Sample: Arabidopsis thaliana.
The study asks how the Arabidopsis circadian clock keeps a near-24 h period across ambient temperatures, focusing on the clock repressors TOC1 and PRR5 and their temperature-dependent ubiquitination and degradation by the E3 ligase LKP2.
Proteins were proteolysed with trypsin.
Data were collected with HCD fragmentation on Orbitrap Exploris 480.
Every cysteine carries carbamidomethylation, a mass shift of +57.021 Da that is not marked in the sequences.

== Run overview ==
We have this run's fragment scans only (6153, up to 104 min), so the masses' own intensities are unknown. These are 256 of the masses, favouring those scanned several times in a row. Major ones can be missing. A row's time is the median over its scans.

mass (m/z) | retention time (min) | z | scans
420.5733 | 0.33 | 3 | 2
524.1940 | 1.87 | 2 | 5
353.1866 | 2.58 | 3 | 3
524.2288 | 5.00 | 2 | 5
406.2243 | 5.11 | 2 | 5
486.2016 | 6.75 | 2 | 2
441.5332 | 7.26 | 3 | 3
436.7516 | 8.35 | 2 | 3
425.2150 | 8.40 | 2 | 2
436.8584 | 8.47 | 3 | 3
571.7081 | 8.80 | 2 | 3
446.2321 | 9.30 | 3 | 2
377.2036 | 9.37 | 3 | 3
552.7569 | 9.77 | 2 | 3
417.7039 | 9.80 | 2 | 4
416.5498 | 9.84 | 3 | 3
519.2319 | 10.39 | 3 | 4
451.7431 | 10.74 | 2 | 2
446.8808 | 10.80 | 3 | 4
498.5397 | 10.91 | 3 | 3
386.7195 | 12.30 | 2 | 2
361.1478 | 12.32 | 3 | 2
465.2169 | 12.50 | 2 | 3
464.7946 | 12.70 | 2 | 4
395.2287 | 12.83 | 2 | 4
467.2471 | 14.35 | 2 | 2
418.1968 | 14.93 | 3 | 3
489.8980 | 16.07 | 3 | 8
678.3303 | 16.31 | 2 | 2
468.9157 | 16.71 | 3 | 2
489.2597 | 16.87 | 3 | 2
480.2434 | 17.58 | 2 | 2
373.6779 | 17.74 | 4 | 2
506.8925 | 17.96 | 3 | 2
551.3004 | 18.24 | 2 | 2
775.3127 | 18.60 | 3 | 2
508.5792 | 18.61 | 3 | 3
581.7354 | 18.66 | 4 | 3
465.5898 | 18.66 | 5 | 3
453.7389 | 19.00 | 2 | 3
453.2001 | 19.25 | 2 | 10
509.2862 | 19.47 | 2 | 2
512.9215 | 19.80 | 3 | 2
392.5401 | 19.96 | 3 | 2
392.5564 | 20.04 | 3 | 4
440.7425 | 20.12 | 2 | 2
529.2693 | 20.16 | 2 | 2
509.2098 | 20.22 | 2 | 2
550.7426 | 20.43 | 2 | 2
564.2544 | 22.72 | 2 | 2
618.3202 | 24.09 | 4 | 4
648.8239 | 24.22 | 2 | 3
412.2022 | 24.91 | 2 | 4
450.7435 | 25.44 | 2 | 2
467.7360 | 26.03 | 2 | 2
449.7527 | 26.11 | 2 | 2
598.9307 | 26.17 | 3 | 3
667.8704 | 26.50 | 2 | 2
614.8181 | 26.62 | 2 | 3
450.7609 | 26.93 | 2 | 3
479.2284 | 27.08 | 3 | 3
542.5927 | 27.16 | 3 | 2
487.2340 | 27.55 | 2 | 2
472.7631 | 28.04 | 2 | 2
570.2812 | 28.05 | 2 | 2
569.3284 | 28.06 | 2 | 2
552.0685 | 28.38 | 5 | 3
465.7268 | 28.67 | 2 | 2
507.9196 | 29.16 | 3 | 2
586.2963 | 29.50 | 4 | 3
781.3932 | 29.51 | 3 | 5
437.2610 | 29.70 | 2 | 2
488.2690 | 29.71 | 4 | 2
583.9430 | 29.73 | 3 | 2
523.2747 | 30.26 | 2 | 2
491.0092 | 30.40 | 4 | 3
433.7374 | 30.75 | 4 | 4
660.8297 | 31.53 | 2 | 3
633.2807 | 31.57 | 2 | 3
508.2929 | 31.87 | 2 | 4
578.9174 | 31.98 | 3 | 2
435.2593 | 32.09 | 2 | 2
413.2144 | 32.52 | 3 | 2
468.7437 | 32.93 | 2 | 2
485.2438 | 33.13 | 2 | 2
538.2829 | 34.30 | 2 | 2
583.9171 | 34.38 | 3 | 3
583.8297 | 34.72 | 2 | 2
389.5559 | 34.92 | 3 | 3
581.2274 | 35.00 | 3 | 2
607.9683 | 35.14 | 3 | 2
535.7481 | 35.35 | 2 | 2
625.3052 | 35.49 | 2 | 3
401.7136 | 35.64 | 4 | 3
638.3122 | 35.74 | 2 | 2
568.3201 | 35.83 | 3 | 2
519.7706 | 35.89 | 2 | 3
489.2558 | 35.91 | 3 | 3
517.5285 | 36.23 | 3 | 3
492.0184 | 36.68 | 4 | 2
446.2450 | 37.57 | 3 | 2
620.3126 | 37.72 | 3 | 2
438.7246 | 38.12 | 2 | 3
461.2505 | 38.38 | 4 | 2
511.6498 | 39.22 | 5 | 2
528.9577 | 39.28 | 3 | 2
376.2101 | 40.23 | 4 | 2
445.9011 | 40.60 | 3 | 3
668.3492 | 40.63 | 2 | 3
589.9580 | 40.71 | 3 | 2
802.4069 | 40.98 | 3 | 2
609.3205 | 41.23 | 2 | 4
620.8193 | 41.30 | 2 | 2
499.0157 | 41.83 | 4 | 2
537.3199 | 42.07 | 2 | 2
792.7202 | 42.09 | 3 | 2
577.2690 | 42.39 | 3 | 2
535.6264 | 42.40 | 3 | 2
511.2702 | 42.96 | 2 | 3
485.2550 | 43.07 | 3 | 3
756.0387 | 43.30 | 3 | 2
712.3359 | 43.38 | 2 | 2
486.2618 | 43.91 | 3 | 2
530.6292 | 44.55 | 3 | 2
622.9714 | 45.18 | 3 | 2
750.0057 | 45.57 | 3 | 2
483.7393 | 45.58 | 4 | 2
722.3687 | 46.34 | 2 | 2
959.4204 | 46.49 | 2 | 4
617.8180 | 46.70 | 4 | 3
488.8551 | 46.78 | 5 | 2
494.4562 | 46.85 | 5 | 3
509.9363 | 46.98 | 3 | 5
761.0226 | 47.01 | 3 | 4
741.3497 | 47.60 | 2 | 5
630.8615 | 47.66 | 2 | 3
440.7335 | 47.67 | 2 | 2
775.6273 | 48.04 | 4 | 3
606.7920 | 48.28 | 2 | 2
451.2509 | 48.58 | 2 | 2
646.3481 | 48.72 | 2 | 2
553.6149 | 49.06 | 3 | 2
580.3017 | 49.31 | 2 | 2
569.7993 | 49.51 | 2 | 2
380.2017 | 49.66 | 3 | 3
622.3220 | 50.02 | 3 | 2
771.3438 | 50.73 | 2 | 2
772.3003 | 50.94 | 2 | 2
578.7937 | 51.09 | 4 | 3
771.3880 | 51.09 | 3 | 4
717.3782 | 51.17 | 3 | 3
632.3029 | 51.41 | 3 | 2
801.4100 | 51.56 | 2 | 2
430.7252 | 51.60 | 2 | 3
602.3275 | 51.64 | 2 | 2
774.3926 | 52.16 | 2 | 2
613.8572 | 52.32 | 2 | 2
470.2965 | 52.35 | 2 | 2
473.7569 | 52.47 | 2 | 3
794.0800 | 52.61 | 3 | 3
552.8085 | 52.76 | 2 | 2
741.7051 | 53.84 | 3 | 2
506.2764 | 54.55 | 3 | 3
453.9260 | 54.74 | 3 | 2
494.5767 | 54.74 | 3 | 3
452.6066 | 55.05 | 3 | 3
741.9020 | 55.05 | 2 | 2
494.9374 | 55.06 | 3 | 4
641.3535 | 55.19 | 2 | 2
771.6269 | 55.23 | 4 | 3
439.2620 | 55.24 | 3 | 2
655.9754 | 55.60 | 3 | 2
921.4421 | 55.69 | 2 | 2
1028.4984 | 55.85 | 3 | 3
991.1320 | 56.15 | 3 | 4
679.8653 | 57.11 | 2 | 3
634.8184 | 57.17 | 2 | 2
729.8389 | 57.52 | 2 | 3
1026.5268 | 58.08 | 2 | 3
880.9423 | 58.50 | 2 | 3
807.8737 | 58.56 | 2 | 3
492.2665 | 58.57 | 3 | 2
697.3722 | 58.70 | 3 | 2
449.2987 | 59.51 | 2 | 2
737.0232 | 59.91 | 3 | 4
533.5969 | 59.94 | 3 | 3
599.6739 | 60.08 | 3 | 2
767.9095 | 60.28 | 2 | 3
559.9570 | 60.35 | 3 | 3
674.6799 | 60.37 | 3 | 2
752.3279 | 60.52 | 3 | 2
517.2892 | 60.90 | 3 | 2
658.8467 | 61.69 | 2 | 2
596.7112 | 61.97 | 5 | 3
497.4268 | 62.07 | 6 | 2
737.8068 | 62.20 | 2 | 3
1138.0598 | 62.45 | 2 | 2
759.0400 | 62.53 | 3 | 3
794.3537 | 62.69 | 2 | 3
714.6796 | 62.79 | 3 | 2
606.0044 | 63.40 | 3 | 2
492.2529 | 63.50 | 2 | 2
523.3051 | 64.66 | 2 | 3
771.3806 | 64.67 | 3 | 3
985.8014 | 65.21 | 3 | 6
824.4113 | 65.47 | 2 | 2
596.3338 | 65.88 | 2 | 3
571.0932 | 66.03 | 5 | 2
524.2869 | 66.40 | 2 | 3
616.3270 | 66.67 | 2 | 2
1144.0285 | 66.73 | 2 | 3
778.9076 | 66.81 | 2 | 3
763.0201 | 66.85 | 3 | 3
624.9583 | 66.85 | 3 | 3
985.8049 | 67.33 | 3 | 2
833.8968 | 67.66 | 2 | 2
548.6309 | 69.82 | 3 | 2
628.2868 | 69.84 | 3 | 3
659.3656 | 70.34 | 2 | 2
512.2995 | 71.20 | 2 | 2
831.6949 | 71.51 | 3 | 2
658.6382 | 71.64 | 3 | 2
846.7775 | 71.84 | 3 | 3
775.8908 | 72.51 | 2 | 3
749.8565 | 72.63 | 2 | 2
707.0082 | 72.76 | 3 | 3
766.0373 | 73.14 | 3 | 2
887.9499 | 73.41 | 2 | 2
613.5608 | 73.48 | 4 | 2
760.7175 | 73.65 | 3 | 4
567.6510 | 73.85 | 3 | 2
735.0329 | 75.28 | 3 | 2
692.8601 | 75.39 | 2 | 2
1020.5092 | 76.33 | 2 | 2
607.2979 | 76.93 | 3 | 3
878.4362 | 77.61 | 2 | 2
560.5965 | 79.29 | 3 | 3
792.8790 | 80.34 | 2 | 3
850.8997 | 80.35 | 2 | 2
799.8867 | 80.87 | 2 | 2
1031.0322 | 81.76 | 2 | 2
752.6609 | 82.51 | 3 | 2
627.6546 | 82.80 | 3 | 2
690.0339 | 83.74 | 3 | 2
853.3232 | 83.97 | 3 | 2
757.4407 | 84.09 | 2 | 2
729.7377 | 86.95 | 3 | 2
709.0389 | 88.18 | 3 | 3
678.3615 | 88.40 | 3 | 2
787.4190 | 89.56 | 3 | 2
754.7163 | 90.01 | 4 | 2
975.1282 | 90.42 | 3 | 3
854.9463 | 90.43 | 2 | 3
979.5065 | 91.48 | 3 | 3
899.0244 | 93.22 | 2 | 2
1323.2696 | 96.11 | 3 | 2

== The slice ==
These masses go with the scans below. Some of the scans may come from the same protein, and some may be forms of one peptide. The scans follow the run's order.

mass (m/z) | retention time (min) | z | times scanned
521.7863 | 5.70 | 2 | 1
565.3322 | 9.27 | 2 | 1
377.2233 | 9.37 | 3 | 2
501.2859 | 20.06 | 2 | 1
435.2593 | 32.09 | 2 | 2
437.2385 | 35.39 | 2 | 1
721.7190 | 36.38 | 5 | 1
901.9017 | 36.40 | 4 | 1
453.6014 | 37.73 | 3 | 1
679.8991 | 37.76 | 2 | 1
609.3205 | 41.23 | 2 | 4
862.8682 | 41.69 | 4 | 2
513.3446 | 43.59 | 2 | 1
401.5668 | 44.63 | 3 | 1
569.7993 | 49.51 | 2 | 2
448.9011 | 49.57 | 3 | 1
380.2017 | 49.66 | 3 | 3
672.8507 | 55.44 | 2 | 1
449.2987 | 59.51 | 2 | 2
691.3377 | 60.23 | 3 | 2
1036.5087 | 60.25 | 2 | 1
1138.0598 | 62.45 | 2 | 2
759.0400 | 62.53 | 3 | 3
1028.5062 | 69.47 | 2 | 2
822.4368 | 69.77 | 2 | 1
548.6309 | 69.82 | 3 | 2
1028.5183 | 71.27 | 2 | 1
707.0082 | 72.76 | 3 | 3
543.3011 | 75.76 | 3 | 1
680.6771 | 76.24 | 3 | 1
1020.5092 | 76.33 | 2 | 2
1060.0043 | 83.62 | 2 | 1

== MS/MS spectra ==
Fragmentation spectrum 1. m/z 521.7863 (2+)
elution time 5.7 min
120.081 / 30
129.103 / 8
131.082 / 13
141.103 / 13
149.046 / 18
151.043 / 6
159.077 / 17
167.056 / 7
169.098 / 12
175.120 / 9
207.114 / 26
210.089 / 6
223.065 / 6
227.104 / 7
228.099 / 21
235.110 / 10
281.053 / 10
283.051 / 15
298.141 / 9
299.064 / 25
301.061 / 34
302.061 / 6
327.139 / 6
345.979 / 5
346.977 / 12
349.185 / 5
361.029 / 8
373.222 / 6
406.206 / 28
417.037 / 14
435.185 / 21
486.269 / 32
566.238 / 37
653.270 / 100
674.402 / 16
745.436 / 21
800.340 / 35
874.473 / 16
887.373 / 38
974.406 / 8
Match: APEAGGGKLSR, 99%
Source protein: Two-component response regulator-like APRR5 (APRR5, Q6LA42)
Assignments: a2 = 141.103 | b2 = 169.098 | y1 = 175.120 | b3 = 298.141 | y8(2+) = 373.222 | y10(2+) = 486.269 | y7 = 674.402 | y8 = 745.436 | y9 = 874.473

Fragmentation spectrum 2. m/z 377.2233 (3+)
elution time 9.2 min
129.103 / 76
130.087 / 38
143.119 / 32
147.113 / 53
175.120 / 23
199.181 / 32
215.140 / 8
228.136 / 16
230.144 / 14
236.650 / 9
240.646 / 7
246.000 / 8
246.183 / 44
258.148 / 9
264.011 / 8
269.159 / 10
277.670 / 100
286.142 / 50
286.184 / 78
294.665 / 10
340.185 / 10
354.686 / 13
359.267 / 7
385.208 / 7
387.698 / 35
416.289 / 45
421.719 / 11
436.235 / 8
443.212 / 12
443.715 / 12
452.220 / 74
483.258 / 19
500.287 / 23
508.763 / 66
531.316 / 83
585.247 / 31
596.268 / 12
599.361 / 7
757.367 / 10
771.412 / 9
Match: KKDAGVDGLVK, 99%
Source protein: Two-component response regulator-like APRR5 (APRR5, Q6LA42)
Assignments: b2(2+) = 129.103 | y1-NH3 = 130.087 | y1 = 147.113 | int(AGV) = 228.136 | y2 = 246.183 | int(DGL) = 286.142 | y3 = 359.267 | int(VDGL) = 385.208 | y4 = 416.289 | b5-NH3 = 483.258 | b5 = 500.287 | y5 = 531.316

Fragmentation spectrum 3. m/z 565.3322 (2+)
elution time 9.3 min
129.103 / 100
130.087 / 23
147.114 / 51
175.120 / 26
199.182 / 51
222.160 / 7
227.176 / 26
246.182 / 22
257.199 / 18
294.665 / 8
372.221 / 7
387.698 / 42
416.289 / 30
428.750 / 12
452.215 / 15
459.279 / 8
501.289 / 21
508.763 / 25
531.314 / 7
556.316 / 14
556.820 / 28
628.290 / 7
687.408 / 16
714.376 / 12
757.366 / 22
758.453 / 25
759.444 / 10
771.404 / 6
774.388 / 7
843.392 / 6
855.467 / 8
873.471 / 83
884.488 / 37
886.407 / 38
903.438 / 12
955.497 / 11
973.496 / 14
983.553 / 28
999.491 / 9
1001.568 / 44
Same neutral mass as scan 2, in a different charge state and at about the same time. Shared peaks include that scan's y1, y2, y4 and y5.
Match: KKDAGVDGLVK, 99%
Source protein: Two-component response regulator-like APRR5 (APRR5, Q6LA42)
Assignments: y1-H2O = 129.103 | y1-NH3 = 130.087 | y1 = 147.114 | y2 = 246.182 | b2 = 257.199 | y4 = 416.289 | y10(2+) = 501.289 | y5 = 531.314 | p-NH3(2+) = 556.820 | y7 = 687.408 | b7 = 714.376 | b8 = 771.404 | y9-H2O = 855.467 | y9 = 873.471 | b9 = 884.488 | b10 = 983.553 | y10 = 1001.568

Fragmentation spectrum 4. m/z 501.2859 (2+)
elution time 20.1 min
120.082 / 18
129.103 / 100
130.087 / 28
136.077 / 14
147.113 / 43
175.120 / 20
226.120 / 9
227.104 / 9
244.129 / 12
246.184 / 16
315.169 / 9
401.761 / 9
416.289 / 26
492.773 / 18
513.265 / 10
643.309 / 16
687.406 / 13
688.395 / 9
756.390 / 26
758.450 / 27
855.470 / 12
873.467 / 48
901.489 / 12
Relative to scan 2, this peptide measures about 128.09 Da lighter. Shared peaks include that scan's y1, y2 and y4.
Match: KDAGVDGLVK, 99%
Source protein: Two-component response regulator-like APRR5 (APRR5, Q6LA42)
Assignments: y1-H2O = 129.103 | y1-NH3 = 130.087 | y1 = 147.113 | b2-H2O = 226.120 | b2-NH3 = 227.104 | b2 = 244.129 | y2 = 246.184 | b3 = 315.169 | y4 = 416.289 | p-NH3(2+) = 492.773 | b7 = 643.309 | y7 = 687.406 | b8 = 756.390 | y8 = 758.450 | b9 = 855.470 | y9 = 873.467

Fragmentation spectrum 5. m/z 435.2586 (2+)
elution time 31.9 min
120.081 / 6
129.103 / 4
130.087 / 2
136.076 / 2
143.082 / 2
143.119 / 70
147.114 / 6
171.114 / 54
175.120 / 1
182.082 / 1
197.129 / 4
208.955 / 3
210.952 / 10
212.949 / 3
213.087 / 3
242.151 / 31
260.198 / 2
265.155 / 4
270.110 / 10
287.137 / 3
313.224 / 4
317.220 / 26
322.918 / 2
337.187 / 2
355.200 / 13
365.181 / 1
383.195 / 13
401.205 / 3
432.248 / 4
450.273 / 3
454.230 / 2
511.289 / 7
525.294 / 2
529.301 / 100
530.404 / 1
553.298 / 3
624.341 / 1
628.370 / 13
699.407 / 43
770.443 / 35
Match: VAAVPDGLK, 99%
Source protein: Two-component response regulator-like APRR5 (APRR5, Q6LA42)
Assignments: y1-H2O = 129.103 | y1-NH3 = 130.087 | int(AA) = 143.082 | a2 = 143.119 | y1 = 147.114 | b2 = 171.114 | int(VP) = 197.129 | int(PD) = 213.087 | b3 = 242.151 | y2 = 260.198 | y5(2+) = 265.155 | int(PDG) = 270.110 | y3 = 317.220 | int(AVPD) = 383.195 | y4 = 432.248 | y5-H2O = 511.289 | y5 = 529.301 | b6 = 553.298 | y6 = 628.370 | y7 = 699.407 | y8 = 770.443

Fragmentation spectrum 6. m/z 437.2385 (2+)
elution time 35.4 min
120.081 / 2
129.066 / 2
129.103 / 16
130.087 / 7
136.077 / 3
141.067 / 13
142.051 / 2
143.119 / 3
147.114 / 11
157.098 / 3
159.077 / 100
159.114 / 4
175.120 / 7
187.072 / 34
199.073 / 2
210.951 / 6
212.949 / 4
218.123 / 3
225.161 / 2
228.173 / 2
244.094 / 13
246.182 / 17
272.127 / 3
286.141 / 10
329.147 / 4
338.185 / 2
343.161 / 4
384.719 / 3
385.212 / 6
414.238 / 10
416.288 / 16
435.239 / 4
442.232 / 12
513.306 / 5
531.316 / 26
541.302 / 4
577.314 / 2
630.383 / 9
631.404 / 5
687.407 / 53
Against scan 4, this peptide measures about 128.09 Da lighter. Recurring here: that scan's y1, y2, y4 and y7. Shifted by that mass: scan 4's b3 to 187.072 (b2 here).
Match: DAGVDGLVK, 99%
Source protein: Two-component response regulator-like APRR5 (APRR5, Q6LA42)
Assignments: int(AG) = 129.066 | y1-H2O = 129.103 | y1-NH3 = 130.087 | y1 = 147.114 | int(GV) = 157.098 | a2 = 159.077 | b2 = 187.072 | y2-H2O = 228.173 | b3 = 244.094 | y2 = 246.182 | int(GVD) = 272.127 | int(DGL) = 286.141 | int(GVDG) = 329.147 | b4 = 343.161 | int(VDGL) = 385.212 | y4 = 416.288 | y5-H2O = 513.306 | y5 = 531.316 | y6 = 630.383 | y7 = 687.407

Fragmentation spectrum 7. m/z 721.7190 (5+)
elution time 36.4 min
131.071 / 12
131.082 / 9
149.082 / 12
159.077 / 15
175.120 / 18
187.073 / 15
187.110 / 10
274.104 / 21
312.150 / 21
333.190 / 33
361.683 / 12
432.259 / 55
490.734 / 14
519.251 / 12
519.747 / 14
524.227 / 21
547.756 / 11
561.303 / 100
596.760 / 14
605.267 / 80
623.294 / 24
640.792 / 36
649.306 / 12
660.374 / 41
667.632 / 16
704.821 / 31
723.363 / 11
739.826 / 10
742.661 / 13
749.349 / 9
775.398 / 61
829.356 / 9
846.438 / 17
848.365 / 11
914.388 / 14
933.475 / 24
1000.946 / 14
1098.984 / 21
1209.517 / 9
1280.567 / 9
Match: RDDHVVSGNGGDAQSSCTRPEMEGESADVEVSAR, 99%
Source protein: Two-component response regulator-like APRR5 (APRR5, Q6LA42)
Assignments: int(SA-CO) = 131.082 | int(SA) = 159.077 | y1 = 175.120 | int(DA) = 187.073 | int(VS) = 187.110 | int(GES) = 274.104 | b5(2+) = 312.150 | y3 = 333.190 | b6(2+) = 361.683 | y4 = 432.259 | b9(2+) = 490.734 | b10(2+) = 519.251 | b4 = 524.227 | b11(2+) = 547.756 | y5 = 561.303 | b12-NH3(2+) = 596.760 | b12(2+) = 605.267 | b5 = 623.294 | b13(2+) = 640.792 | y6 = 660.374 | b14(2+) = 704.821 | b15-NH3(2+) = 739.826 | b21(3+) = 742.661 | y7 = 775.398 | b23(3+) = 829.356 | y8 = 846.438 | b24(3+) = 848.365 | y9 = 933.475 | y20(2+) = 1098.984 | b13 = 1280.567

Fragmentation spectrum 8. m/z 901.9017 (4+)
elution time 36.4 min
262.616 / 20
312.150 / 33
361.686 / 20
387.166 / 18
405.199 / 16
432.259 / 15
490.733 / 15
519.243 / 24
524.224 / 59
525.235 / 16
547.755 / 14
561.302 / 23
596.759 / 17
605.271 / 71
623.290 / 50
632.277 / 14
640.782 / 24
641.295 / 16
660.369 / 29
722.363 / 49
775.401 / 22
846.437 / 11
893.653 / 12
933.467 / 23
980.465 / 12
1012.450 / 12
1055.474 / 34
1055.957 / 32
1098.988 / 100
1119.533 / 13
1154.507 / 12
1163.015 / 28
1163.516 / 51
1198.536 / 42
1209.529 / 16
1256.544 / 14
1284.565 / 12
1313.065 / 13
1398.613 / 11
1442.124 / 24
The same neutral mass as scan 7, at another charge and at about the same time. The peaks in common include scan 7's b13(2+), y4, y5, y6, y7, y8, y9 and y20(2+).
Match: RDDHVVSGNGGDAQSSCTRPEMEGESADVEVSAR, 90%
Source protein: Two-component response regulator-like APRR5 (APRR5, Q6LA42)
Assignments: b4(2+) = 262.616 | b5(2+) = 312.150 | b6(2+) = 361.686 | b3 = 387.166 | b7(2+) = 405.199 | y4 = 432.259 | b9(2+) = 490.733 | b10(2+) = 519.243 | b4 = 524.224 | b11(2+) = 547.755 | y5 = 561.302 | b12-NH3(2+) = 596.759 | b12(2+) = 605.271 | b5 = 623.290 | b13-NH3(2+) = 632.277 | b13(2+) = 640.782 | y6 = 660.369 | b6 = 722.363 | y7 = 775.401 | y8 = 846.437 | y9 = 933.467 | b9 = 980.465 | y19(2+) = 1055.474 | y20(2+) = 1098.988 | y11 = 1119.533 | y21-NH3(2+) = 1154.507 | y21(2+) = 1163.015 | y21(2+)+i = 1163.516 | y22(2+) = 1198.536 | b12 = 1209.529 | y24(2+) = 1284.565 | y25(2+) = 1313.065 | y27(2+) = 1398.613 | y28(2+) = 1442.124

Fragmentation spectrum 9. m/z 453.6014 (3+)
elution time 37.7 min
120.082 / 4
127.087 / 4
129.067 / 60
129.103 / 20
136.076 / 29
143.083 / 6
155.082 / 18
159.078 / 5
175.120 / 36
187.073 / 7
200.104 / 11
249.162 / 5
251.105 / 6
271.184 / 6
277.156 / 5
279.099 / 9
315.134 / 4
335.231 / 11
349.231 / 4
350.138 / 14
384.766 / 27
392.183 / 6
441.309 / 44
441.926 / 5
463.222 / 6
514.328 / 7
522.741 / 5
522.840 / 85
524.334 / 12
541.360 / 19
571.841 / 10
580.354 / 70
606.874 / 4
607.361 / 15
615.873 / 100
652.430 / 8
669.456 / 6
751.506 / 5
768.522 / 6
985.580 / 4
Match: GAADYLVKPLRR, 99%
Source protein: Two-component response regulator-like APRR5 (APRR5, Q6LA42)
Assignments: b2 = 129.067 | imm. Y = 136.076 | int(AA) = 143.083 | int(AD-CO) = 159.078 | y1 = 175.120 | int(AD) = 187.073 | b3 = 200.104 | int(YL-CO) = 249.162 | int(DY-CO) = 251.105 | y4(2+) = 271.184 | int(YL) = 277.156 | int(DY) = 279.099 | b4 = 315.134 | y5(2+) = 335.231 | int(ADY) = 350.138 | y6(2+) = 384.766 | int(DYL) = 392.183 | y7(2+) = 441.309 | int(ADYL) = 463.222 | y8-NH3(2+) = 514.328 | y8(2+) = 522.840 | y4-NH3 = 524.334 | y4 = 541.360 | y9-NH3(2+) = 571.841 | y9(2+) = 580.354 | y10-H2O(2+) = 606.874 | y10-NH3(2+) = 607.361 | y10(2+) = 615.873 | y5-NH3 = 652.430 | y5 = 669.456 | y6 = 768.522

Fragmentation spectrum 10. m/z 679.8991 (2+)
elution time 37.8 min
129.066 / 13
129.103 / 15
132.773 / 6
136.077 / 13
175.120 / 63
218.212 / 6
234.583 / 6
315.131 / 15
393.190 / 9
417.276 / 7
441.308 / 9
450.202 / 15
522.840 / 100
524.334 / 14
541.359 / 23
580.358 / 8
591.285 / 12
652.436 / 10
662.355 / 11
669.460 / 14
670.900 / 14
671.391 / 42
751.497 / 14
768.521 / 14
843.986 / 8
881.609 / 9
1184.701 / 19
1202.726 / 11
The same neutral mass as scan 9, in a different charge state and at about the same time. The peaks in common include that scan's b4, y1, y4, y5, y6, y7(2+), y8(2+) and y9(2+).
Match: GAADYLVKPLRR, 99%
Source protein: Two-component response regulator-like APRR5 (APRR5, Q6LA42)
Assignments: b2 = 129.066 | imm. Y = 136.077 | y1 = 175.120 | b4 = 315.131 | y7(2+) = 441.308 | y8(2+) = 522.840 | y4-NH3 = 524.334 | y4 = 541.359 | y9(2+) = 580.358 | b6 = 591.285 | y5 = 669.460 | p-H2O(2+) = 670.900 | p-NH3(2+) = 671.391 | y6-NH3 = 751.497 | y6 = 768.521 | y7 = 881.609

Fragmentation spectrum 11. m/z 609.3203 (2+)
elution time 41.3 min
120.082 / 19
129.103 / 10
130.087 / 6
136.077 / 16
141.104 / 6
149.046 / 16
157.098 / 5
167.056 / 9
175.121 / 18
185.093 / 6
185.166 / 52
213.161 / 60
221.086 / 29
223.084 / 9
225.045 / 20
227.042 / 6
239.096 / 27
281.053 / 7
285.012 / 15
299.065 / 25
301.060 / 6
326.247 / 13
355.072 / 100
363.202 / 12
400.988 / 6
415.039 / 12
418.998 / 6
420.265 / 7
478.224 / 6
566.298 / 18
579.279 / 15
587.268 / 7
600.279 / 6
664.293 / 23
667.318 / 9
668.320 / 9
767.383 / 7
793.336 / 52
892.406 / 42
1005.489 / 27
Match: VLLVEADDSTR, 99%
Source protein: Two-component response regulator-like APRR5 (APRR5, Q6LA42)
Assignments: y1 = 175.121 | a2 = 185.166 | b2 = 213.161 | b3 = 326.247 | y3 = 363.202 | y4 = 478.224 | y6 = 664.293 | y7 = 793.336 | y8 = 892.406 | y9 = 1005.489

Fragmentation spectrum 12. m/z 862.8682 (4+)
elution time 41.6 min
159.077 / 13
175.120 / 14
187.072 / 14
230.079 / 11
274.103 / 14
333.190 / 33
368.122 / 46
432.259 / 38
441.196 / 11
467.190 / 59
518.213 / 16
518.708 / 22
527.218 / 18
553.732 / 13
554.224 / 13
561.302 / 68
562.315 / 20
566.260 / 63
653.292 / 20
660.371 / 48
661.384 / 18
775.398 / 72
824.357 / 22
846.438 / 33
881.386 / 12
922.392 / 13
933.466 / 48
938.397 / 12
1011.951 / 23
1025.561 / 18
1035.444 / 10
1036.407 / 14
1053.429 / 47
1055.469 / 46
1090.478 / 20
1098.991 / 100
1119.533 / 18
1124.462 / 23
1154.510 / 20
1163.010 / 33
Compared with scan 7, the neutral mass is about 156.11 Da lighter. The peaks in common include scan 7's y3, y4, y5, y6, y7, y8, y9 and y20(2+). Shifted by that mass, divided by the ion's charge: scan 7's b5 to 467.190 (b4 here), b10(2+) to 441.196 (b9(2+) here), b12(2+) to 527.218 (b11(2+) here), b13 to 1124.462 (b12 here).
Match: DDHVVSGNGGDAQSSCTRPEMEGESADVEVSAR, 99%
Source protein: Two-component response regulator-like APRR5 (APRR5, Q6LA42)
Assignments: int(SA) = 159.077 | y1 = 175.120 | int(DA) = 187.072 | int(GGD) = 230.079 | int(GES) = 274.103 | y3 = 333.190 | b3 = 368.122 | y4 = 432.259 | b9(2+) = 441.196 | b4 = 467.190 | b11-H2O(2+) = 518.213 | b11-NH3(2+) = 518.708 | b11(2+) = 527.218 | b12-H2O(2+) = 553.732 | b12-NH3(2+) = 554.224 | y5 = 561.302 | b5 = 566.260 | b6 = 653.292 | y6 = 660.371 | y7 = 775.398 | b8 = 824.357 | y8 = 846.438 | b9 = 881.386 | b18(2+) = 922.392 | y9 = 933.466 | b10 = 938.397 | y18(2+) = 1011.951 | b20(2+) = 1035.444 | b11-NH3 = 1036.407 | b11 = 1053.429 | y19(2+) = 1055.469 | y20-NH3(2+) = 1090.478 | y20(2+) = 1098.991 | y11 = 1119.533 | b12 = 1124.462 | y21-NH3(2+) = 1154.510 | y21(2+) = 1163.010

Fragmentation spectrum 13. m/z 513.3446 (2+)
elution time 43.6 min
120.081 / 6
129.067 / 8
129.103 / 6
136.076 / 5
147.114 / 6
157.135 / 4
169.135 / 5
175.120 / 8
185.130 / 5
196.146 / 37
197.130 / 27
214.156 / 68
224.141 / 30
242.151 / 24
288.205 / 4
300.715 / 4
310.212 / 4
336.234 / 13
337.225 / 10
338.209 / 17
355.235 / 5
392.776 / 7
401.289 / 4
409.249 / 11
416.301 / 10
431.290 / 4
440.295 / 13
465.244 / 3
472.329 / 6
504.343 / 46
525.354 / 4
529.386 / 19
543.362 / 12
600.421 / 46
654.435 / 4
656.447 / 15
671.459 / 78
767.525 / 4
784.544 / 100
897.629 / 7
Match: QIIAALLRK, 99%
Source protein: Two-component response regulator-like APRR5 (APRR5, Q6LA42)
Assignments: y1-H2O = 129.103 | y1 = 147.114 | int(IA-CO) = 157.135 | int(IA) = 185.130 | a2 = 214.156 | b2-H2O = 224.141 | b2 = 242.151 | y5(2+) = 300.715 | y6(2+) = 336.234 | b3-H2O = 337.225 | b3-NH3 = 338.209 | b3 = 355.235 | y7(2+) = 392.776 | b4-NH3 = 409.249 | y3 = 416.301 | b8-H2O(2+) = 431.290 | b8(2+) = 440.295 | p-H2O(2+) = 504.343 | y4 = 529.386 | y5 = 600.421 | y6-NH3 = 654.435 | y6 = 671.459 | y7-NH3 = 767.525 | y7 = 784.544 | y8 = 897.629

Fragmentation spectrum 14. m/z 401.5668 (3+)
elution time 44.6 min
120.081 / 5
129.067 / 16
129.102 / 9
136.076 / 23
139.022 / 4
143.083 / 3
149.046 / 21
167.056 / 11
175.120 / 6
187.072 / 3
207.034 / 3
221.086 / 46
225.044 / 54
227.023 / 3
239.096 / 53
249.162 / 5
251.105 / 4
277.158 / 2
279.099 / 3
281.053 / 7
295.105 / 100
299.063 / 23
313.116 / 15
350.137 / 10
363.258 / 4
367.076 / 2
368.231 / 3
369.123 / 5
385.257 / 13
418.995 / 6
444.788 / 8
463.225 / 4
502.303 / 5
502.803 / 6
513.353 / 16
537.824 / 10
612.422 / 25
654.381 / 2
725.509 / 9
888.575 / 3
Relative to scan 9, this peptide measures about 156.10 Da lighter. The peaks in common include that scan's b2 and y1. Shifted by that mass, divided by the ion's charge: scan 9's y4 to 385.257 (y3 here), y5 to 513.353 (y4 here), y6 to 612.422 (y5 here), y7(2+) to 363.258 (y6(2+) here), y8(2+) to 444.788 (y7(2+) here).
Match: GAADYLVKPLR, 99%
Source protein: Two-component response regulator-like APRR5 (APRR5, Q6LA42) (or a close relative)
Assignments: b2 = 129.067 | imm. Y = 136.076 | y1 = 175.120 | int(ADY) = 350.137 | y6(2+) = 363.258 | y3-NH3 = 368.231 | y3 = 385.257 | y7(2+) = 444.788 | int(ADYL) = 463.225 | y8(2+) = 502.303 | y8(2+)+i = 502.803 | y4 = 513.353 | y9(2+) = 537.824 | y5 = 612.422 | y6 = 725.509 | y7 = 888.575

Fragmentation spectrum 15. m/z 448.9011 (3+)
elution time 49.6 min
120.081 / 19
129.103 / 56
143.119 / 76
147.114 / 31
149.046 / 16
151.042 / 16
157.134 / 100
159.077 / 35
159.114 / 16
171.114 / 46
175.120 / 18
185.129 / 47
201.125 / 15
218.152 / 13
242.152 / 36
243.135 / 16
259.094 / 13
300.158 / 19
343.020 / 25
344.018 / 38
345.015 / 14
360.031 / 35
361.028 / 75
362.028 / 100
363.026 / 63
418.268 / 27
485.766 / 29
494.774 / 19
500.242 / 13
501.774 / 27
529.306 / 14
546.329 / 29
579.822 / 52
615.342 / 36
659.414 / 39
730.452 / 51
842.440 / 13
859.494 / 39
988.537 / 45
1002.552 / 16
Match: DAGVDGLVKWER, 90%
Source protein: Two-component response regulator-like APRR5 (APRR5, Q6LA42)
Assignments: a2 = 159.077 | y1 = 175.120 | y8(2+) = 501.774 | y10(2+) = 579.822 | y11(2+) = 615.342 | y8 = 1002.552

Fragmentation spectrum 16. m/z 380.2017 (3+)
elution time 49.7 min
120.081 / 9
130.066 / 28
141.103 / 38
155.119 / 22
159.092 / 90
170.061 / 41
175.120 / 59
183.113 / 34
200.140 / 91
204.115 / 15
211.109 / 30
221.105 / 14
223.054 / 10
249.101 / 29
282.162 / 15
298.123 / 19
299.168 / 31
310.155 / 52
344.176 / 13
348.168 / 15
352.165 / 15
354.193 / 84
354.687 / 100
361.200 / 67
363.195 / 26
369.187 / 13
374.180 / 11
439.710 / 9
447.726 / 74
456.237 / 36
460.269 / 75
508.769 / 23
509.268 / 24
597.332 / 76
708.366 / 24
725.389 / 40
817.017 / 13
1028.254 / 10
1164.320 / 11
Match: NLWQHVWR, 99%
Source protein: Two-component response regulator-like APRR5 (APRR5, Q6LA42) (or a close relative)
Assignments: imm. W = 159.092 | y1 = 175.120 | a2 = 200.140 | b2-NH3 = 211.109 | y4(2+) = 299.168 | y2-NH3 = 344.176 | y5-NH3(2+) = 354.687 | y2 = 361.200 | y5(2+) = 363.195 | y6-NH3(2+) = 447.726 | y6(2+) = 456.237 | y3 = 460.269 | y4 = 597.332 | y5-NH3 = 708.366 | y5 = 725.389

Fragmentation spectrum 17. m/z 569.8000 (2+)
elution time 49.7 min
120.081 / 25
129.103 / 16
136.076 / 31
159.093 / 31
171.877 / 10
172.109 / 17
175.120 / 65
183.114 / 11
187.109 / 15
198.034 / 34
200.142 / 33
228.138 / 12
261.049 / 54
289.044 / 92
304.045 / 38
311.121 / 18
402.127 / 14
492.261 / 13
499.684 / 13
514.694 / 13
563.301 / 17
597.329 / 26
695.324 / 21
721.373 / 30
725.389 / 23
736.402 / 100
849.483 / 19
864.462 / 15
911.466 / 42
The same neutral mass as scan 16, in a different charge state and at about the same time. Shared peaks include that scan's y1, y4 and y5.
Match: NLWQHVWR, 98%
Source protein: Two-component response regulator-like APRR5 (APRR5, Q6LA42) (or a close relative)
Assignments: imm. W = 159.093 | y1 = 175.120 | a2 = 200.142 | b2 = 228.138 | y4 = 597.329 | y5 = 725.389 | y6 = 911.466

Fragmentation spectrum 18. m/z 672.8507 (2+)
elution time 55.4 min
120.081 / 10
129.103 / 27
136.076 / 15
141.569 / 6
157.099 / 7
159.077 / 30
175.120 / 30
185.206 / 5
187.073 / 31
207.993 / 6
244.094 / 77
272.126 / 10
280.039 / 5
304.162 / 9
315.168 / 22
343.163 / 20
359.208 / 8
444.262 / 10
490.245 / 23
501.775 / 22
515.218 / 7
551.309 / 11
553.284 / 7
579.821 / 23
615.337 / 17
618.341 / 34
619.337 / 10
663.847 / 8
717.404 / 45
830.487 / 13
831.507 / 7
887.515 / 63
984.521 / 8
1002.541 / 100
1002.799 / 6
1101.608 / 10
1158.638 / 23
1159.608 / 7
Same neutral mass as scan 15, in a different charge state, but 6 min later. Recurring here: scan 15's y1, y8, y8(2+), y10(2+) and y11(2+).
Match: DAGVDGLVKWER, 99%
Source protein: Two-component response regulator-like APRR5 (APRR5, Q6LA42)
Assignments: int(GV-CO) = 129.103 | int(GV) = 157.099 | a2 = 159.077 | y1 = 175.120 | b2 = 187.073 | b3 = 244.094 | int(GVD) = 272.126 | y2 = 304.162 | a4 = 315.168 | b4 = 343.163 | y7(2+) = 444.262 | y3 = 490.245 | y8(2+) = 501.775 | b6 = 515.218 | y9(2+) = 551.309 | y10(2+) = 579.821 | y11(2+) = 615.337 | y4 = 618.341 | p-H2O(2+) = 663.847 | y5 = 717.404 | y6 = 830.487 | y7 = 887.515 | y8-H2O = 984.521 | y8 = 1002.541 | y9 = 1101.608 | y10 = 1158.638

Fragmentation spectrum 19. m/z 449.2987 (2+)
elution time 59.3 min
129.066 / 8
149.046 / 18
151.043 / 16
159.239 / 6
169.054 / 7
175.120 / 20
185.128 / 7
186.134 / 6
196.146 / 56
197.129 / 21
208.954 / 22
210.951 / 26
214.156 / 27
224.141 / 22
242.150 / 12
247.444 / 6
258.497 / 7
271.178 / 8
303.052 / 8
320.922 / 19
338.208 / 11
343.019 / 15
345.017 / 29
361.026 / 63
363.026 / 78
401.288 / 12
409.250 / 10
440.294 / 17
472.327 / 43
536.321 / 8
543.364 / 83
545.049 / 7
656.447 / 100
Compared with scan 13, the neutral mass is about 128.09 Da lighter. Shared peaks include that scan's b2. Moved by the same mass: scan 13's y4 to 401.288 (y3 here), y5 to 472.327 (y4 here), y6 to 543.364 (y5 here), y7 to 656.447 (y6 here).
Match: QIIAALLR, 99%
Source protein: Two-component response regulator-like APRR5 (APRR5, Q6LA42)
Assignments: y1 = 175.120 | int(IA) = 185.128 | a2 = 214.156 | b2-H2O = 224.141 | b2 = 242.150 | y2-NH3 = 271.178 | b3-NH3 = 338.208 | y3 = 401.288 | b4-NH3 = 409.250 | p-H2O(2+) = 440.294 | y4 = 472.327 | y5 = 543.364 | y6 = 656.447

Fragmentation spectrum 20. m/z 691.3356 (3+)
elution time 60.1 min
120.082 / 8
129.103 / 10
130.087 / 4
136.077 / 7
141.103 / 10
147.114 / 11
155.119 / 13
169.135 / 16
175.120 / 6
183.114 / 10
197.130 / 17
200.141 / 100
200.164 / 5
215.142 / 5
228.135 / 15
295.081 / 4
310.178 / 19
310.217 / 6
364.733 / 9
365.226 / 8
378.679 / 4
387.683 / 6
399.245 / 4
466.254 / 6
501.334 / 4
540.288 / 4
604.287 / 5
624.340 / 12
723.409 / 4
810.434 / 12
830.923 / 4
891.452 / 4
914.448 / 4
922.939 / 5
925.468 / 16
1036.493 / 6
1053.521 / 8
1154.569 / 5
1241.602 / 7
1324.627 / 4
Match: NIPVIM[Oxidation]M[Oxidation]STQDSVNTVYK, 98%
Source protein: Two-component response regulator-like APRR5 (APRR5, Q6LA42)
Assignments: y1-H2O = 129.103 | y1-NH3 = 130.087 | imm. Y = 136.077 | y1 = 147.114 | int(PV-CO) = 169.135 | int(PV) = 197.130 | a2 = 200.141 | b2 = 228.135 | int(M[Oxidation]M[Oxidation]) = 295.081 | y2 = 310.178 | int(PVIM[Oxidation]M[Oxidation]) = 604.287 | y5 = 624.340 | y6 = 723.409 | y7 = 810.434 | y16(2+) = 922.939 | y8 = 925.468 | y9-NH3 = 1036.493 | y9 = 1053.521 | y10 = 1154.569 | y11 = 1241.602

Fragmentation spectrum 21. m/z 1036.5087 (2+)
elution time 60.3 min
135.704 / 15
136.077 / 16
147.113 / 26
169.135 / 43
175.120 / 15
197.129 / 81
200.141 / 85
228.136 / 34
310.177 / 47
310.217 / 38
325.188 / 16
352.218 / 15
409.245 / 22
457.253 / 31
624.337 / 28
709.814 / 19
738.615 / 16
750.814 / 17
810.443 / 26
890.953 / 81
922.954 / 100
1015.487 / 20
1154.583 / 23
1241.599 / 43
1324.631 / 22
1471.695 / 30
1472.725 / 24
The same neutral mass as scan 20, at another charge and at about the same time. Recurring here: that scan's b2, y1, y2, y5, y7, y10, y11 and y16(2+).
Match: NIPVIM[Oxidation]M[Oxidation]STQDSVNTVYK, 99%
Source protein: Two-component response regulator-like APRR5 (APRR5, Q6LA42)
Assignments: imm. Y = 136.077 | y1 = 147.113 | int(PV-CO) = 169.135 | int(PV) = 197.129 | a2 = 200.141 | b2 = 228.136 | y2 = 310.177 | b3 = 325.188 | y3 = 409.245 | int(PVIM[Oxidation]) = 457.253 | y5 = 624.337 | y7 = 810.443 | y16(2+) = 922.954 | y10 = 1154.583 | y11 = 1241.599

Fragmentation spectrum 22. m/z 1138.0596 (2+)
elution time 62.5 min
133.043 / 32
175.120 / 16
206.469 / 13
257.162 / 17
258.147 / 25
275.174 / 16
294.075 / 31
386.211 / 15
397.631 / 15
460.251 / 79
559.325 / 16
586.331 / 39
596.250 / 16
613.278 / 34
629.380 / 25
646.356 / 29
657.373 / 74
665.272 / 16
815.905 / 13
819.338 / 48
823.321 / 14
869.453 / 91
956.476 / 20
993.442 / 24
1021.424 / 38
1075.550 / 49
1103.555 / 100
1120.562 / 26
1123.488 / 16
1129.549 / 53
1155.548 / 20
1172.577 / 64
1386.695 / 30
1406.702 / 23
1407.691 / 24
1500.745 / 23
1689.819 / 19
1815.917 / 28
Match: RQTSLAPDSFPWNESVGQQK, 99%
Source protein: Two-component response regulator-like APRR5 (APRR5, Q6LA42)
Assignments: y2-H2O = 257.162 | y2-NH3 = 258.147 | y2 = 275.174 | b3 = 386.211 | y4 = 460.251 | y5 = 559.325 | b5 = 586.331 | a6 = 629.380 | y6 = 646.356 | b6 = 657.373 | b8 = 869.453 | b9 = 956.476 | b10 = 1103.555 | p-NH3(2+) = 1129.549 | y10-NH3 = 1155.548 | y10 = 1172.577 | b12 = 1386.695 | y12 = 1406.702 | b13 = 1500.745 | y15 = 1689.819

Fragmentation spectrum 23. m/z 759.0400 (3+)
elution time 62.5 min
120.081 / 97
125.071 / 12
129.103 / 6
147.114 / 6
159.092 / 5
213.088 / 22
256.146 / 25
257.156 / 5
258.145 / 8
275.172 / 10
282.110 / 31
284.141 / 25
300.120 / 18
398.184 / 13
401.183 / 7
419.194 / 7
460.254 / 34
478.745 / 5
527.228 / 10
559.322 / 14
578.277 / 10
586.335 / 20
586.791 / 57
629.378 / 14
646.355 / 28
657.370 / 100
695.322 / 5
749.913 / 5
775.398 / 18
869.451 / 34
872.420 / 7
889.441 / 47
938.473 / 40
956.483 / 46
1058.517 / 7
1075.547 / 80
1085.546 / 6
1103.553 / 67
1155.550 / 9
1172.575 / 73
Same neutral mass as scan 22, in a different charge state and at about the same time. Recurring here: scan 22's b8, b9, b10, y2, y4, y5, y6 and y10.
Match: RQTSLAPDSFPWNESVGQQK, 99%
Source protein: Two-component response regulator-like APRR5 (APRR5, Q6LA42)
Assignments: imm. F = 120.081 | y1-H2O = 129.103 | y1 = 147.114 | imm. W = 159.092 | int(PD) = 213.088 | int(PW-CO) = 256.146 | y2-NH3 = 258.145 | y2 = 275.172 | int(PDS-H2O) = 282.110 | int(PW) = 284.141 | int(PDS) = 300.120 | int(PWN) = 398.184 | y4 = 460.254 | b9(2+) = 478.745 | int(PWNE) = 527.228 | y5 = 559.322 | y10-NH3(2+) = 578.277 | b5 = 586.335 | y10(2+) = 586.791 | a6 = 629.378 | y6 = 646.355 | b6 = 657.370 | y12-NH3(2+) = 695.322 | y7 = 775.398 | b8 = 869.451 | y8-NH3 = 872.420 | y8 = 889.441 | b9-H2O = 938.473 | b9 = 956.483 | b10-H2O = 1085.546 | b10 = 1103.553 | y10-NH3 = 1155.550 | y10 = 1172.575

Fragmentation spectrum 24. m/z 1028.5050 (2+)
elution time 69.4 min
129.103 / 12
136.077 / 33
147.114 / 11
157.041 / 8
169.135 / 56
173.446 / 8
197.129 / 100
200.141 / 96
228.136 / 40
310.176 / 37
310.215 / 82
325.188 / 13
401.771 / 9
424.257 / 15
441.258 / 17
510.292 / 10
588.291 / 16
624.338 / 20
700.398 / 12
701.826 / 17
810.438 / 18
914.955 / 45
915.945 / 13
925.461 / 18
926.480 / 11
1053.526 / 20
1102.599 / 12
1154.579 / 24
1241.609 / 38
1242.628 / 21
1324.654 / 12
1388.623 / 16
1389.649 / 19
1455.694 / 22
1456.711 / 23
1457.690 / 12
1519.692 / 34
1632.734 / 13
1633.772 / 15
Compared with scan 20, the neutral mass is about 15.99 Da lighter. Recurring here: that scan's y1, y2, y5, y7, y8, y9, y10 and y11. Moved by the same mass, divided by the ion's charge: scan 20's y16(2+) to 914.955.
Match: NIPVIMM[Oxidation]STQDSVNTVYK, 80% or NIPVIM[Oxidation]MSTQDSVNTVYK, 20%
Source protein: Two-component response regulator-like APRR5 (APRR5, Q6LA42)
Assignments (first sequence): y1-H2O = 129.103 | imm. Y = 136.077 | y1 = 147.114 | int(PV-CO) = 169.135 | int(PV) = 197.129 | a2 = 200.141 | b2 = 228.136 | y2 = 310.176 | int(IPV) = 310.215 | b3 = 325.188 | b4 = 424.257 | int(PVIM) = 441.258 | y4 = 510.292 | int(PVIMM[Oxidation]) = 588.291 | y5 = 624.338 | y7 = 810.438 | y16(2+) = 914.955 | y8 = 925.461 | y9 = 1053.526 | y10 = 1154.579 | y11 = 1241.609 | y12 = 1388.623 | y13 = 1519.692 | y14 = 1632.734

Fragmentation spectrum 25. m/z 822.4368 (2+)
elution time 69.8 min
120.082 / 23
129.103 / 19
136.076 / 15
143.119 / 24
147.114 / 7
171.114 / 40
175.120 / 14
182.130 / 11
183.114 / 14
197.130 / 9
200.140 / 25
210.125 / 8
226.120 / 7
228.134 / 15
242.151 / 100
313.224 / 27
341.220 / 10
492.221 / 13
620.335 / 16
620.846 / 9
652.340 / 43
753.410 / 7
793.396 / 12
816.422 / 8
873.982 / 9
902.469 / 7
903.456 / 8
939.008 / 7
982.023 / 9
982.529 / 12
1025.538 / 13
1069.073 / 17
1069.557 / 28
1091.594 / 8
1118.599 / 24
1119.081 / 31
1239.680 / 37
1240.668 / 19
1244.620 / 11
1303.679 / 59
Relative to scan 5, this peptide measures about 774.36 Da heavier. Shared peaks include that scan's b2, b3 and y1. Shifted by that mass, divided by the ion's charge: scan 5's y3 to 1091.594 (y9 here), y5 to 1303.679 (y11 here), y5(2+) to 652.340 (y11(2+) here).
Match: VAAVPDGLKAWEM[Oxidation]LK, 90%
Source protein: Two-component response regulator-like APRR5 (APRR5, Q6LA42)
Assignments: y1-H2O = 129.103 | a2 = 143.119 | y1 = 147.114 | b2 = 171.114 | b3 = 242.151 | a4 = 313.224 | b4 = 341.220 | y11(2+) = 652.340 | y6 = 793.396 | y9 = 1091.594 | y11-CH4SO = 1239.680 | y11 = 1303.679

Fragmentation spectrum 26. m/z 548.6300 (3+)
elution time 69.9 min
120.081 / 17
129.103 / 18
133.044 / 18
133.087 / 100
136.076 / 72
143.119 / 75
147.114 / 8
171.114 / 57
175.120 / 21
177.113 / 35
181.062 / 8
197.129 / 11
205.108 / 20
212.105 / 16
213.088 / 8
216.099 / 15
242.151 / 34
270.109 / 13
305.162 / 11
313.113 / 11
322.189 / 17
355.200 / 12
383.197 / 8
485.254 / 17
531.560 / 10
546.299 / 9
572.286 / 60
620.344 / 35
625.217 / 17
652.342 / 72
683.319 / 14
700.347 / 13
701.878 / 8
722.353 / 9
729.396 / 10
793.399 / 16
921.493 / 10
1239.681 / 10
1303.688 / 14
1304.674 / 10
Same neutral mass as scan 25, at another charge and at about the same time. The peaks in common include that scan's b2, b3, y1, y6, y11 and y11(2+).
Match: VAAVPDGLKAWEM[Oxidation]LK, 99%
Source protein: Two-component response regulator-like APRR5 (APRR5, Q6LA42)
Assignments: y1-H2O = 129.103 | a2 = 143.119 | y1 = 147.114 | b2 = 171.114 | b3 = 242.151 | int(PDG) = 270.109 | int(AVPD) = 383.197 | y9(2+) = 546.299 | y11-CH4SO(2+) = 620.344 | y11(2+) = 652.342 | y12(2+) = 701.878 | y5 = 722.353 | y6-CH4SO = 729.396 | y6 = 793.399 | y7 = 921.493 | y11-CH4SO = 1239.681 | y11 = 1303.688

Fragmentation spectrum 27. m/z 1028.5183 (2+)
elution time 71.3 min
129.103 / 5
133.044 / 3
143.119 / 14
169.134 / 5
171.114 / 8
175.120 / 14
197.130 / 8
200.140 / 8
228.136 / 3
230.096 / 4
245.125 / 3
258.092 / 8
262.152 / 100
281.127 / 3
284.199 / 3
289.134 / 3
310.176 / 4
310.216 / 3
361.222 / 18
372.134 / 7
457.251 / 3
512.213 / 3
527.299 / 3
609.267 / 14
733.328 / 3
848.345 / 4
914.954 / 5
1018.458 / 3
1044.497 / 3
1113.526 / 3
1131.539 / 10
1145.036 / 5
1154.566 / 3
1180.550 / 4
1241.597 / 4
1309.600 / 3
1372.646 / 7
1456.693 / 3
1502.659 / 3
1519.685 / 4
Compared with scan 20, this peptide measures about 15.96 Da lighter. Shared peaks include scan 20's b2, y2, y10 and y11. Shifted by that mass, divided by the ion's charge: scan 20's y16(2+) to 914.954.
Match: NIPVIM[Oxidation]MSTQDSVNTVYK, 90%
Source protein: Two-component response regulator-like APRR5 (APRR5, Q6LA42)
Assignments: y1-H2O = 129.103 | a2 = 200.140 | b2 = 228.136 | y2 = 310.176 | y16(2+) = 914.954 | b10-H2O = 1113.526 | b10 = 1131.539 | y10 = 1154.566 | y11 = 1241.597 | y12 = 1372.646 | y13-NH3 = 1502.659 | y13 = 1519.685

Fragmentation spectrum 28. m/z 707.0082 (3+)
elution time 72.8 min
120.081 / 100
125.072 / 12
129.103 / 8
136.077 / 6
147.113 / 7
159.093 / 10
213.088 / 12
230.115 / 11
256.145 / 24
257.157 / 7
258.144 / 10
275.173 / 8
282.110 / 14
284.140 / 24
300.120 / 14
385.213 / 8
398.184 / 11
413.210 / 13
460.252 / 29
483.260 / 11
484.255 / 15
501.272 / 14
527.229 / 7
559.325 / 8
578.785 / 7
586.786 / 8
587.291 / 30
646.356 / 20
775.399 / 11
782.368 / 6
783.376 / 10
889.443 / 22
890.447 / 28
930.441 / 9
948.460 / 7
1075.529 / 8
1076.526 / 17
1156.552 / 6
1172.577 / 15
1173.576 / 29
Against scan 23, the neutral mass is about 156.10 Da lighter. Recurring here: scan 23's y2, y4, y5, y6, y7, y8, y10 and y10(2+). Shifted by that mass: that scan's b6 to 501.272 (b5 here).
Match: QTSLAPDSFPWNESVGQQK, 99%
Source protein: Two-component response regulator-like APRR5 (APRR5, Q6LA42)
Assignments: imm. F = 120.081 | y1-H2O = 129.103 | y1 = 147.113 | imm. W = 159.093 | b2-NH3 = 213.088 | b2 = 230.115 | int(PW-CO) = 256.145 | y2-NH3 = 258.144 | y2 = 275.173 | int(PW) = 284.140 | b3-NH3 = 300.120 | int(PWN) = 398.184 | b4-NH3 = 413.210 | y4 = 460.252 | b5-H2O = 483.260 | b5 = 501.272 | int(PWNE) = 527.229 | y5 = 559.325 | y10(2+) = 586.786 | y6 = 646.356 | y7 = 775.399 | b8-H2O = 782.368 | y8 = 889.443 | y9 = 1075.529 | y10 = 1172.577

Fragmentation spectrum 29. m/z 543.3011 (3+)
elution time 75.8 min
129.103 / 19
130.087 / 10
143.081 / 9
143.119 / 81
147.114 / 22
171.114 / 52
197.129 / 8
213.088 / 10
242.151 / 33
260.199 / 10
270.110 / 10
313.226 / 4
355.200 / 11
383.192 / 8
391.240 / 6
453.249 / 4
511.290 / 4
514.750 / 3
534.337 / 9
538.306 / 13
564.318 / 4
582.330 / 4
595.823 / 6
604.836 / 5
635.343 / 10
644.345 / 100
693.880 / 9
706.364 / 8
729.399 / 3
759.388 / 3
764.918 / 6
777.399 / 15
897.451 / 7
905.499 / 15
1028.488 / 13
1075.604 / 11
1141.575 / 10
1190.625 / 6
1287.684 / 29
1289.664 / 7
Compared with scan 25, the neutral mass is about 15.98 Da lighter. The peaks in common include that scan's b2, b3 and y1. Moved by the same mass, divided by the ion's charge: scan 25's y9 to 1075.604, y11 to 1287.684, y11(2+) to 644.345.
Match: VAAVPDGLKAWEMLK, 99%
Source protein: Two-component response regulator-like APRR5 (APRR5, Q6LA42)
Assignments: y1-H2O = 129.103 | y1-NH3 = 130.087 | int(AA) = 143.081 | a2 = 143.119 | y1 = 147.114 | b2 = 171.114 | int(VP) = 197.129 | int(PD) = 213.088 | b3 = 242.151 | y2 = 260.199 | int(PDG) = 270.110 | int(LKA) = 313.226 | int(AVPD) = 383.192 | y3 = 391.240 | y7(2+) = 453.249 | int(PDGLK) = 511.290 | y9(2+) = 538.306 | int(PDGLKA) = 582.330 | y10(2+) = 595.823 | y11-H2O(2+) = 635.343 | y11(2+) = 644.345 | y12(2+) = 693.880 | y5 = 706.364 | y13(2+) = 729.399 | y6-H2O = 759.388 | y14(2+) = 764.918 | y6 = 777.399 | y7 = 905.499 | y9 = 1075.604 | y10 = 1190.625 | y11 = 1287.684

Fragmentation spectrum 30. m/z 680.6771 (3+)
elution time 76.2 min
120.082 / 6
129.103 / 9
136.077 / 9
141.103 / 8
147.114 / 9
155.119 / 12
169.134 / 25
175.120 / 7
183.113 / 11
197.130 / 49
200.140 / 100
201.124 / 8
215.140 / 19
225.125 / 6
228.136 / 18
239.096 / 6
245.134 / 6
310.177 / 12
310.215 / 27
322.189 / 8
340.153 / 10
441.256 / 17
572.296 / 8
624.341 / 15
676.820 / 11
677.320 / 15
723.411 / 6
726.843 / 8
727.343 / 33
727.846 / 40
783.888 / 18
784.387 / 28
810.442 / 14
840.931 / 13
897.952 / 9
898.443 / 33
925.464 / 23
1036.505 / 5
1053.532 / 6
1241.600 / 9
Relative to scan 27, the neutral mass is about 16.01 Da lighter. The peaks in common include scan 27's b2, y2 and y11.
Match: NIPVIMMSTQDSVNTVYK, 99%
Source protein: Two-component response regulator-like APRR5 (APRR5, Q6LA42)
Assignments: y1-H2O = 129.103 | imm. Y = 136.077 | y1 = 147.114 | a2 = 200.140 | b2 = 228.136 | y2 = 310.177 | int(IPV) = 310.215 | int(PVIM) = 441.256 | int(PVIMM) = 572.296 | y5 = 624.341 | y6 = 723.411 | y7 = 810.442 | y16-H2O(2+) = 897.952 | y16-NH3(2+) = 898.443 | y8 = 925.464 | y9-NH3 = 1036.505 | y9 = 1053.532 | y11 = 1241.600

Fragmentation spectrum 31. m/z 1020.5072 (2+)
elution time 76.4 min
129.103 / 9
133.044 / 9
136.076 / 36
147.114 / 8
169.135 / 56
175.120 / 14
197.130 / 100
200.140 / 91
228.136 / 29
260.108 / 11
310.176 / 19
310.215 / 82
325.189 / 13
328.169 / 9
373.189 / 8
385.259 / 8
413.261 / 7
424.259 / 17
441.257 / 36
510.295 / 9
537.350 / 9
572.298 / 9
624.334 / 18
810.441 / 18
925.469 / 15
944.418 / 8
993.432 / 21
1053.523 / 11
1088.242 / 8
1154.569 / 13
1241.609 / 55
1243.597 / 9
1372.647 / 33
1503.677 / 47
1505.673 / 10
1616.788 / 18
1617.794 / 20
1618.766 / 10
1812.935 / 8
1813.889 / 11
Same neutral mass as scan 30, at another charge and at about the same time. The peaks in common include scan 30's b2, y1, y2, y5, y7, y8, y9 and y11.
Match: NIPVIMMSTQDSVNTVYK, 99%
Source protein: Two-component response regulator-like APRR5 (APRR5, Q6LA42)
Assignments: y1-H2O = 129.103 | imm. Y = 136.076 | y1 = 147.114 | int(PV-CO) = 169.135 | int(PV) = 197.130 | a2 = 200.140 | b2 = 228.136 | y2 = 310.176 | int(IPV) = 310.215 | b3 = 325.189 | b4 = 424.259 | int(PVIM) = 441.257 | y4 = 510.295 | b5 = 537.350 | int(PVIMM) = 572.298 | y5 = 624.334 | y7 = 810.441 | y8 = 925.469 | y9 = 1053.523 | y10 = 1154.569 | y11 = 1241.609 | y12 = 1372.647 | y13 = 1503.677 | y14 = 1616.788 | y14+i = 1617.794

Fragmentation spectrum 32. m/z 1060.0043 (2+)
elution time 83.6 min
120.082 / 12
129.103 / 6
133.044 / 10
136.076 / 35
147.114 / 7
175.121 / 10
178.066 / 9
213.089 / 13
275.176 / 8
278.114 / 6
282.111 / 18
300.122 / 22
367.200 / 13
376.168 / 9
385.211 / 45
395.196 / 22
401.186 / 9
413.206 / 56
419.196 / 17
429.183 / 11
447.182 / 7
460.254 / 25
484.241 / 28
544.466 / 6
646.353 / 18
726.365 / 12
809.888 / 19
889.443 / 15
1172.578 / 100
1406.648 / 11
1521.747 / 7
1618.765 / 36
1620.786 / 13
The same neutral mass as scan 28, at another charge, but 11 min later. The peaks in common include that scan's y1, y2, y4, y6, y8 and y10.
Match: QTSLAPDSFPWNESVGQQK, 90%
Source protein: Two-component response regulator-like APRR5 (APRR5, Q6LA42)
Assignments: imm. F = 120.082 | y1-H2O = 129.103 | y1 = 147.114 | b2-NH3 = 213.089 | y2 = 275.176 | b3-NH3 = 300.122 | b4-NH3 = 413.206 | y4 = 460.254 | b5-NH3 = 484.241 | y6 = 646.353 | y14(2+) = 809.888 | y8 = 889.443 | y10 = 1172.578 | y14 = 1618.765

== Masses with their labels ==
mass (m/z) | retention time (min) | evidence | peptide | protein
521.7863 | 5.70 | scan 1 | APEAGGGKLSR | APRR5
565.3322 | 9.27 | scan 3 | KKDAGVDGLVK | APRR5
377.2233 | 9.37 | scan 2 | KKDAGVDGLVK | APRR5
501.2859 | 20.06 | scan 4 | KDAGVDGLVK | APRR5
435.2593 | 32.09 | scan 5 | VAAVPDGLK | APRR5
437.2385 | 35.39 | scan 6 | DAGVDGLVK | APRR5
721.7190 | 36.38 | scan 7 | RDDHVVSGNGGDAQSSCTRPEMEGESADVEVSAR | APRR5
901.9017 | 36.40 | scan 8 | RDDHVVSGNGGDAQSSCTRPEMEGESADVEVSAR | APRR5
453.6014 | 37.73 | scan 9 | GAADYLVKPLRR | APRR5
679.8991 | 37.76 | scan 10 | GAADYLVKPLRR | APRR5
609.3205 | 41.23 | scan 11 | VLLVEADDSTR | APRR5
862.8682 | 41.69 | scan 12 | DDHVVSGNGGDAQSSCTRPEMEGESADVEVSAR | APRR5
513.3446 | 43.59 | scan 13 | QIIAALLRK | APRR5
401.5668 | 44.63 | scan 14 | GAADYLVKPLR | APRR5 (or a close relative)
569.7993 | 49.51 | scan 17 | NLWQHVWR | APRR5 (or a close relative)
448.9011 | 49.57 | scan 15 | DAGVDGLVKWER | APRR5
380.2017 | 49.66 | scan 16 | NLWQHVWR | APRR5 (or a close relative)
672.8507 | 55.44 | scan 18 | DAGVDGLVKWER | APRR5
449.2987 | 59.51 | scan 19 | QIIAALLR | APRR5
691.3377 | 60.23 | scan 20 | NIPVIM[Oxidation]M[Oxidation]STQDSVNTVYK | APRR5
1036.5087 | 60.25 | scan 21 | NIPVIM[Oxidation]M[Oxidation]STQDSVNTVYK | APRR5
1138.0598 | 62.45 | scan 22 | RQTSLAPDSFPWNESVGQQK | APRR5
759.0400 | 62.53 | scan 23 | RQTSLAPDSFPWNESVGQQK | APRR5
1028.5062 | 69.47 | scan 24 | NIPVIMM[Oxidation]STQDSVNTVYK (site uncertain) | APRR5
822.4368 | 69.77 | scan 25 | VAAVPDGLKAWEM[Oxidation]LK | APRR5
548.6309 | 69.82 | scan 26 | VAAVPDGLKAWEM[Oxidation]LK | APRR5
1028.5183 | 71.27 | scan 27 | NIPVIM[Oxidation]MSTQDSVNTVYK | APRR5
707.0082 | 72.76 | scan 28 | QTSLAPDSFPWNESVGQQK | APRR5
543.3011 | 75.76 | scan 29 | VAAVPDGLKAWEMLK | APRR5
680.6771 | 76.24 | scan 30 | NIPVIMMSTQDSVNTVYK | APRR5
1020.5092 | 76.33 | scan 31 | NIPVIMMSTQDSVNTVYK | APRR5
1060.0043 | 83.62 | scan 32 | QTSLAPDSFPWNESVGQQK | APRR5

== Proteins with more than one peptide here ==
- Scans 1, 2, 3, 4, 5, 6, 7, 8, 9, 10, 11, 12, 13, 14, 15, 16, 17, 18, 19, 20, 21, 22, 23, 24, 25, 26, 27, 28, 29, 30, 31 and 32: 18 peptides of Two-component response regulator-like APRR5 (APRR5, Q6LA42). These scans cover residues 15-25, 30-43, 52-71, 76-90, 125-142, 147-158, 163-190 and 203-236 of its 558 residues. 2 of the peptides could also come from a close relative.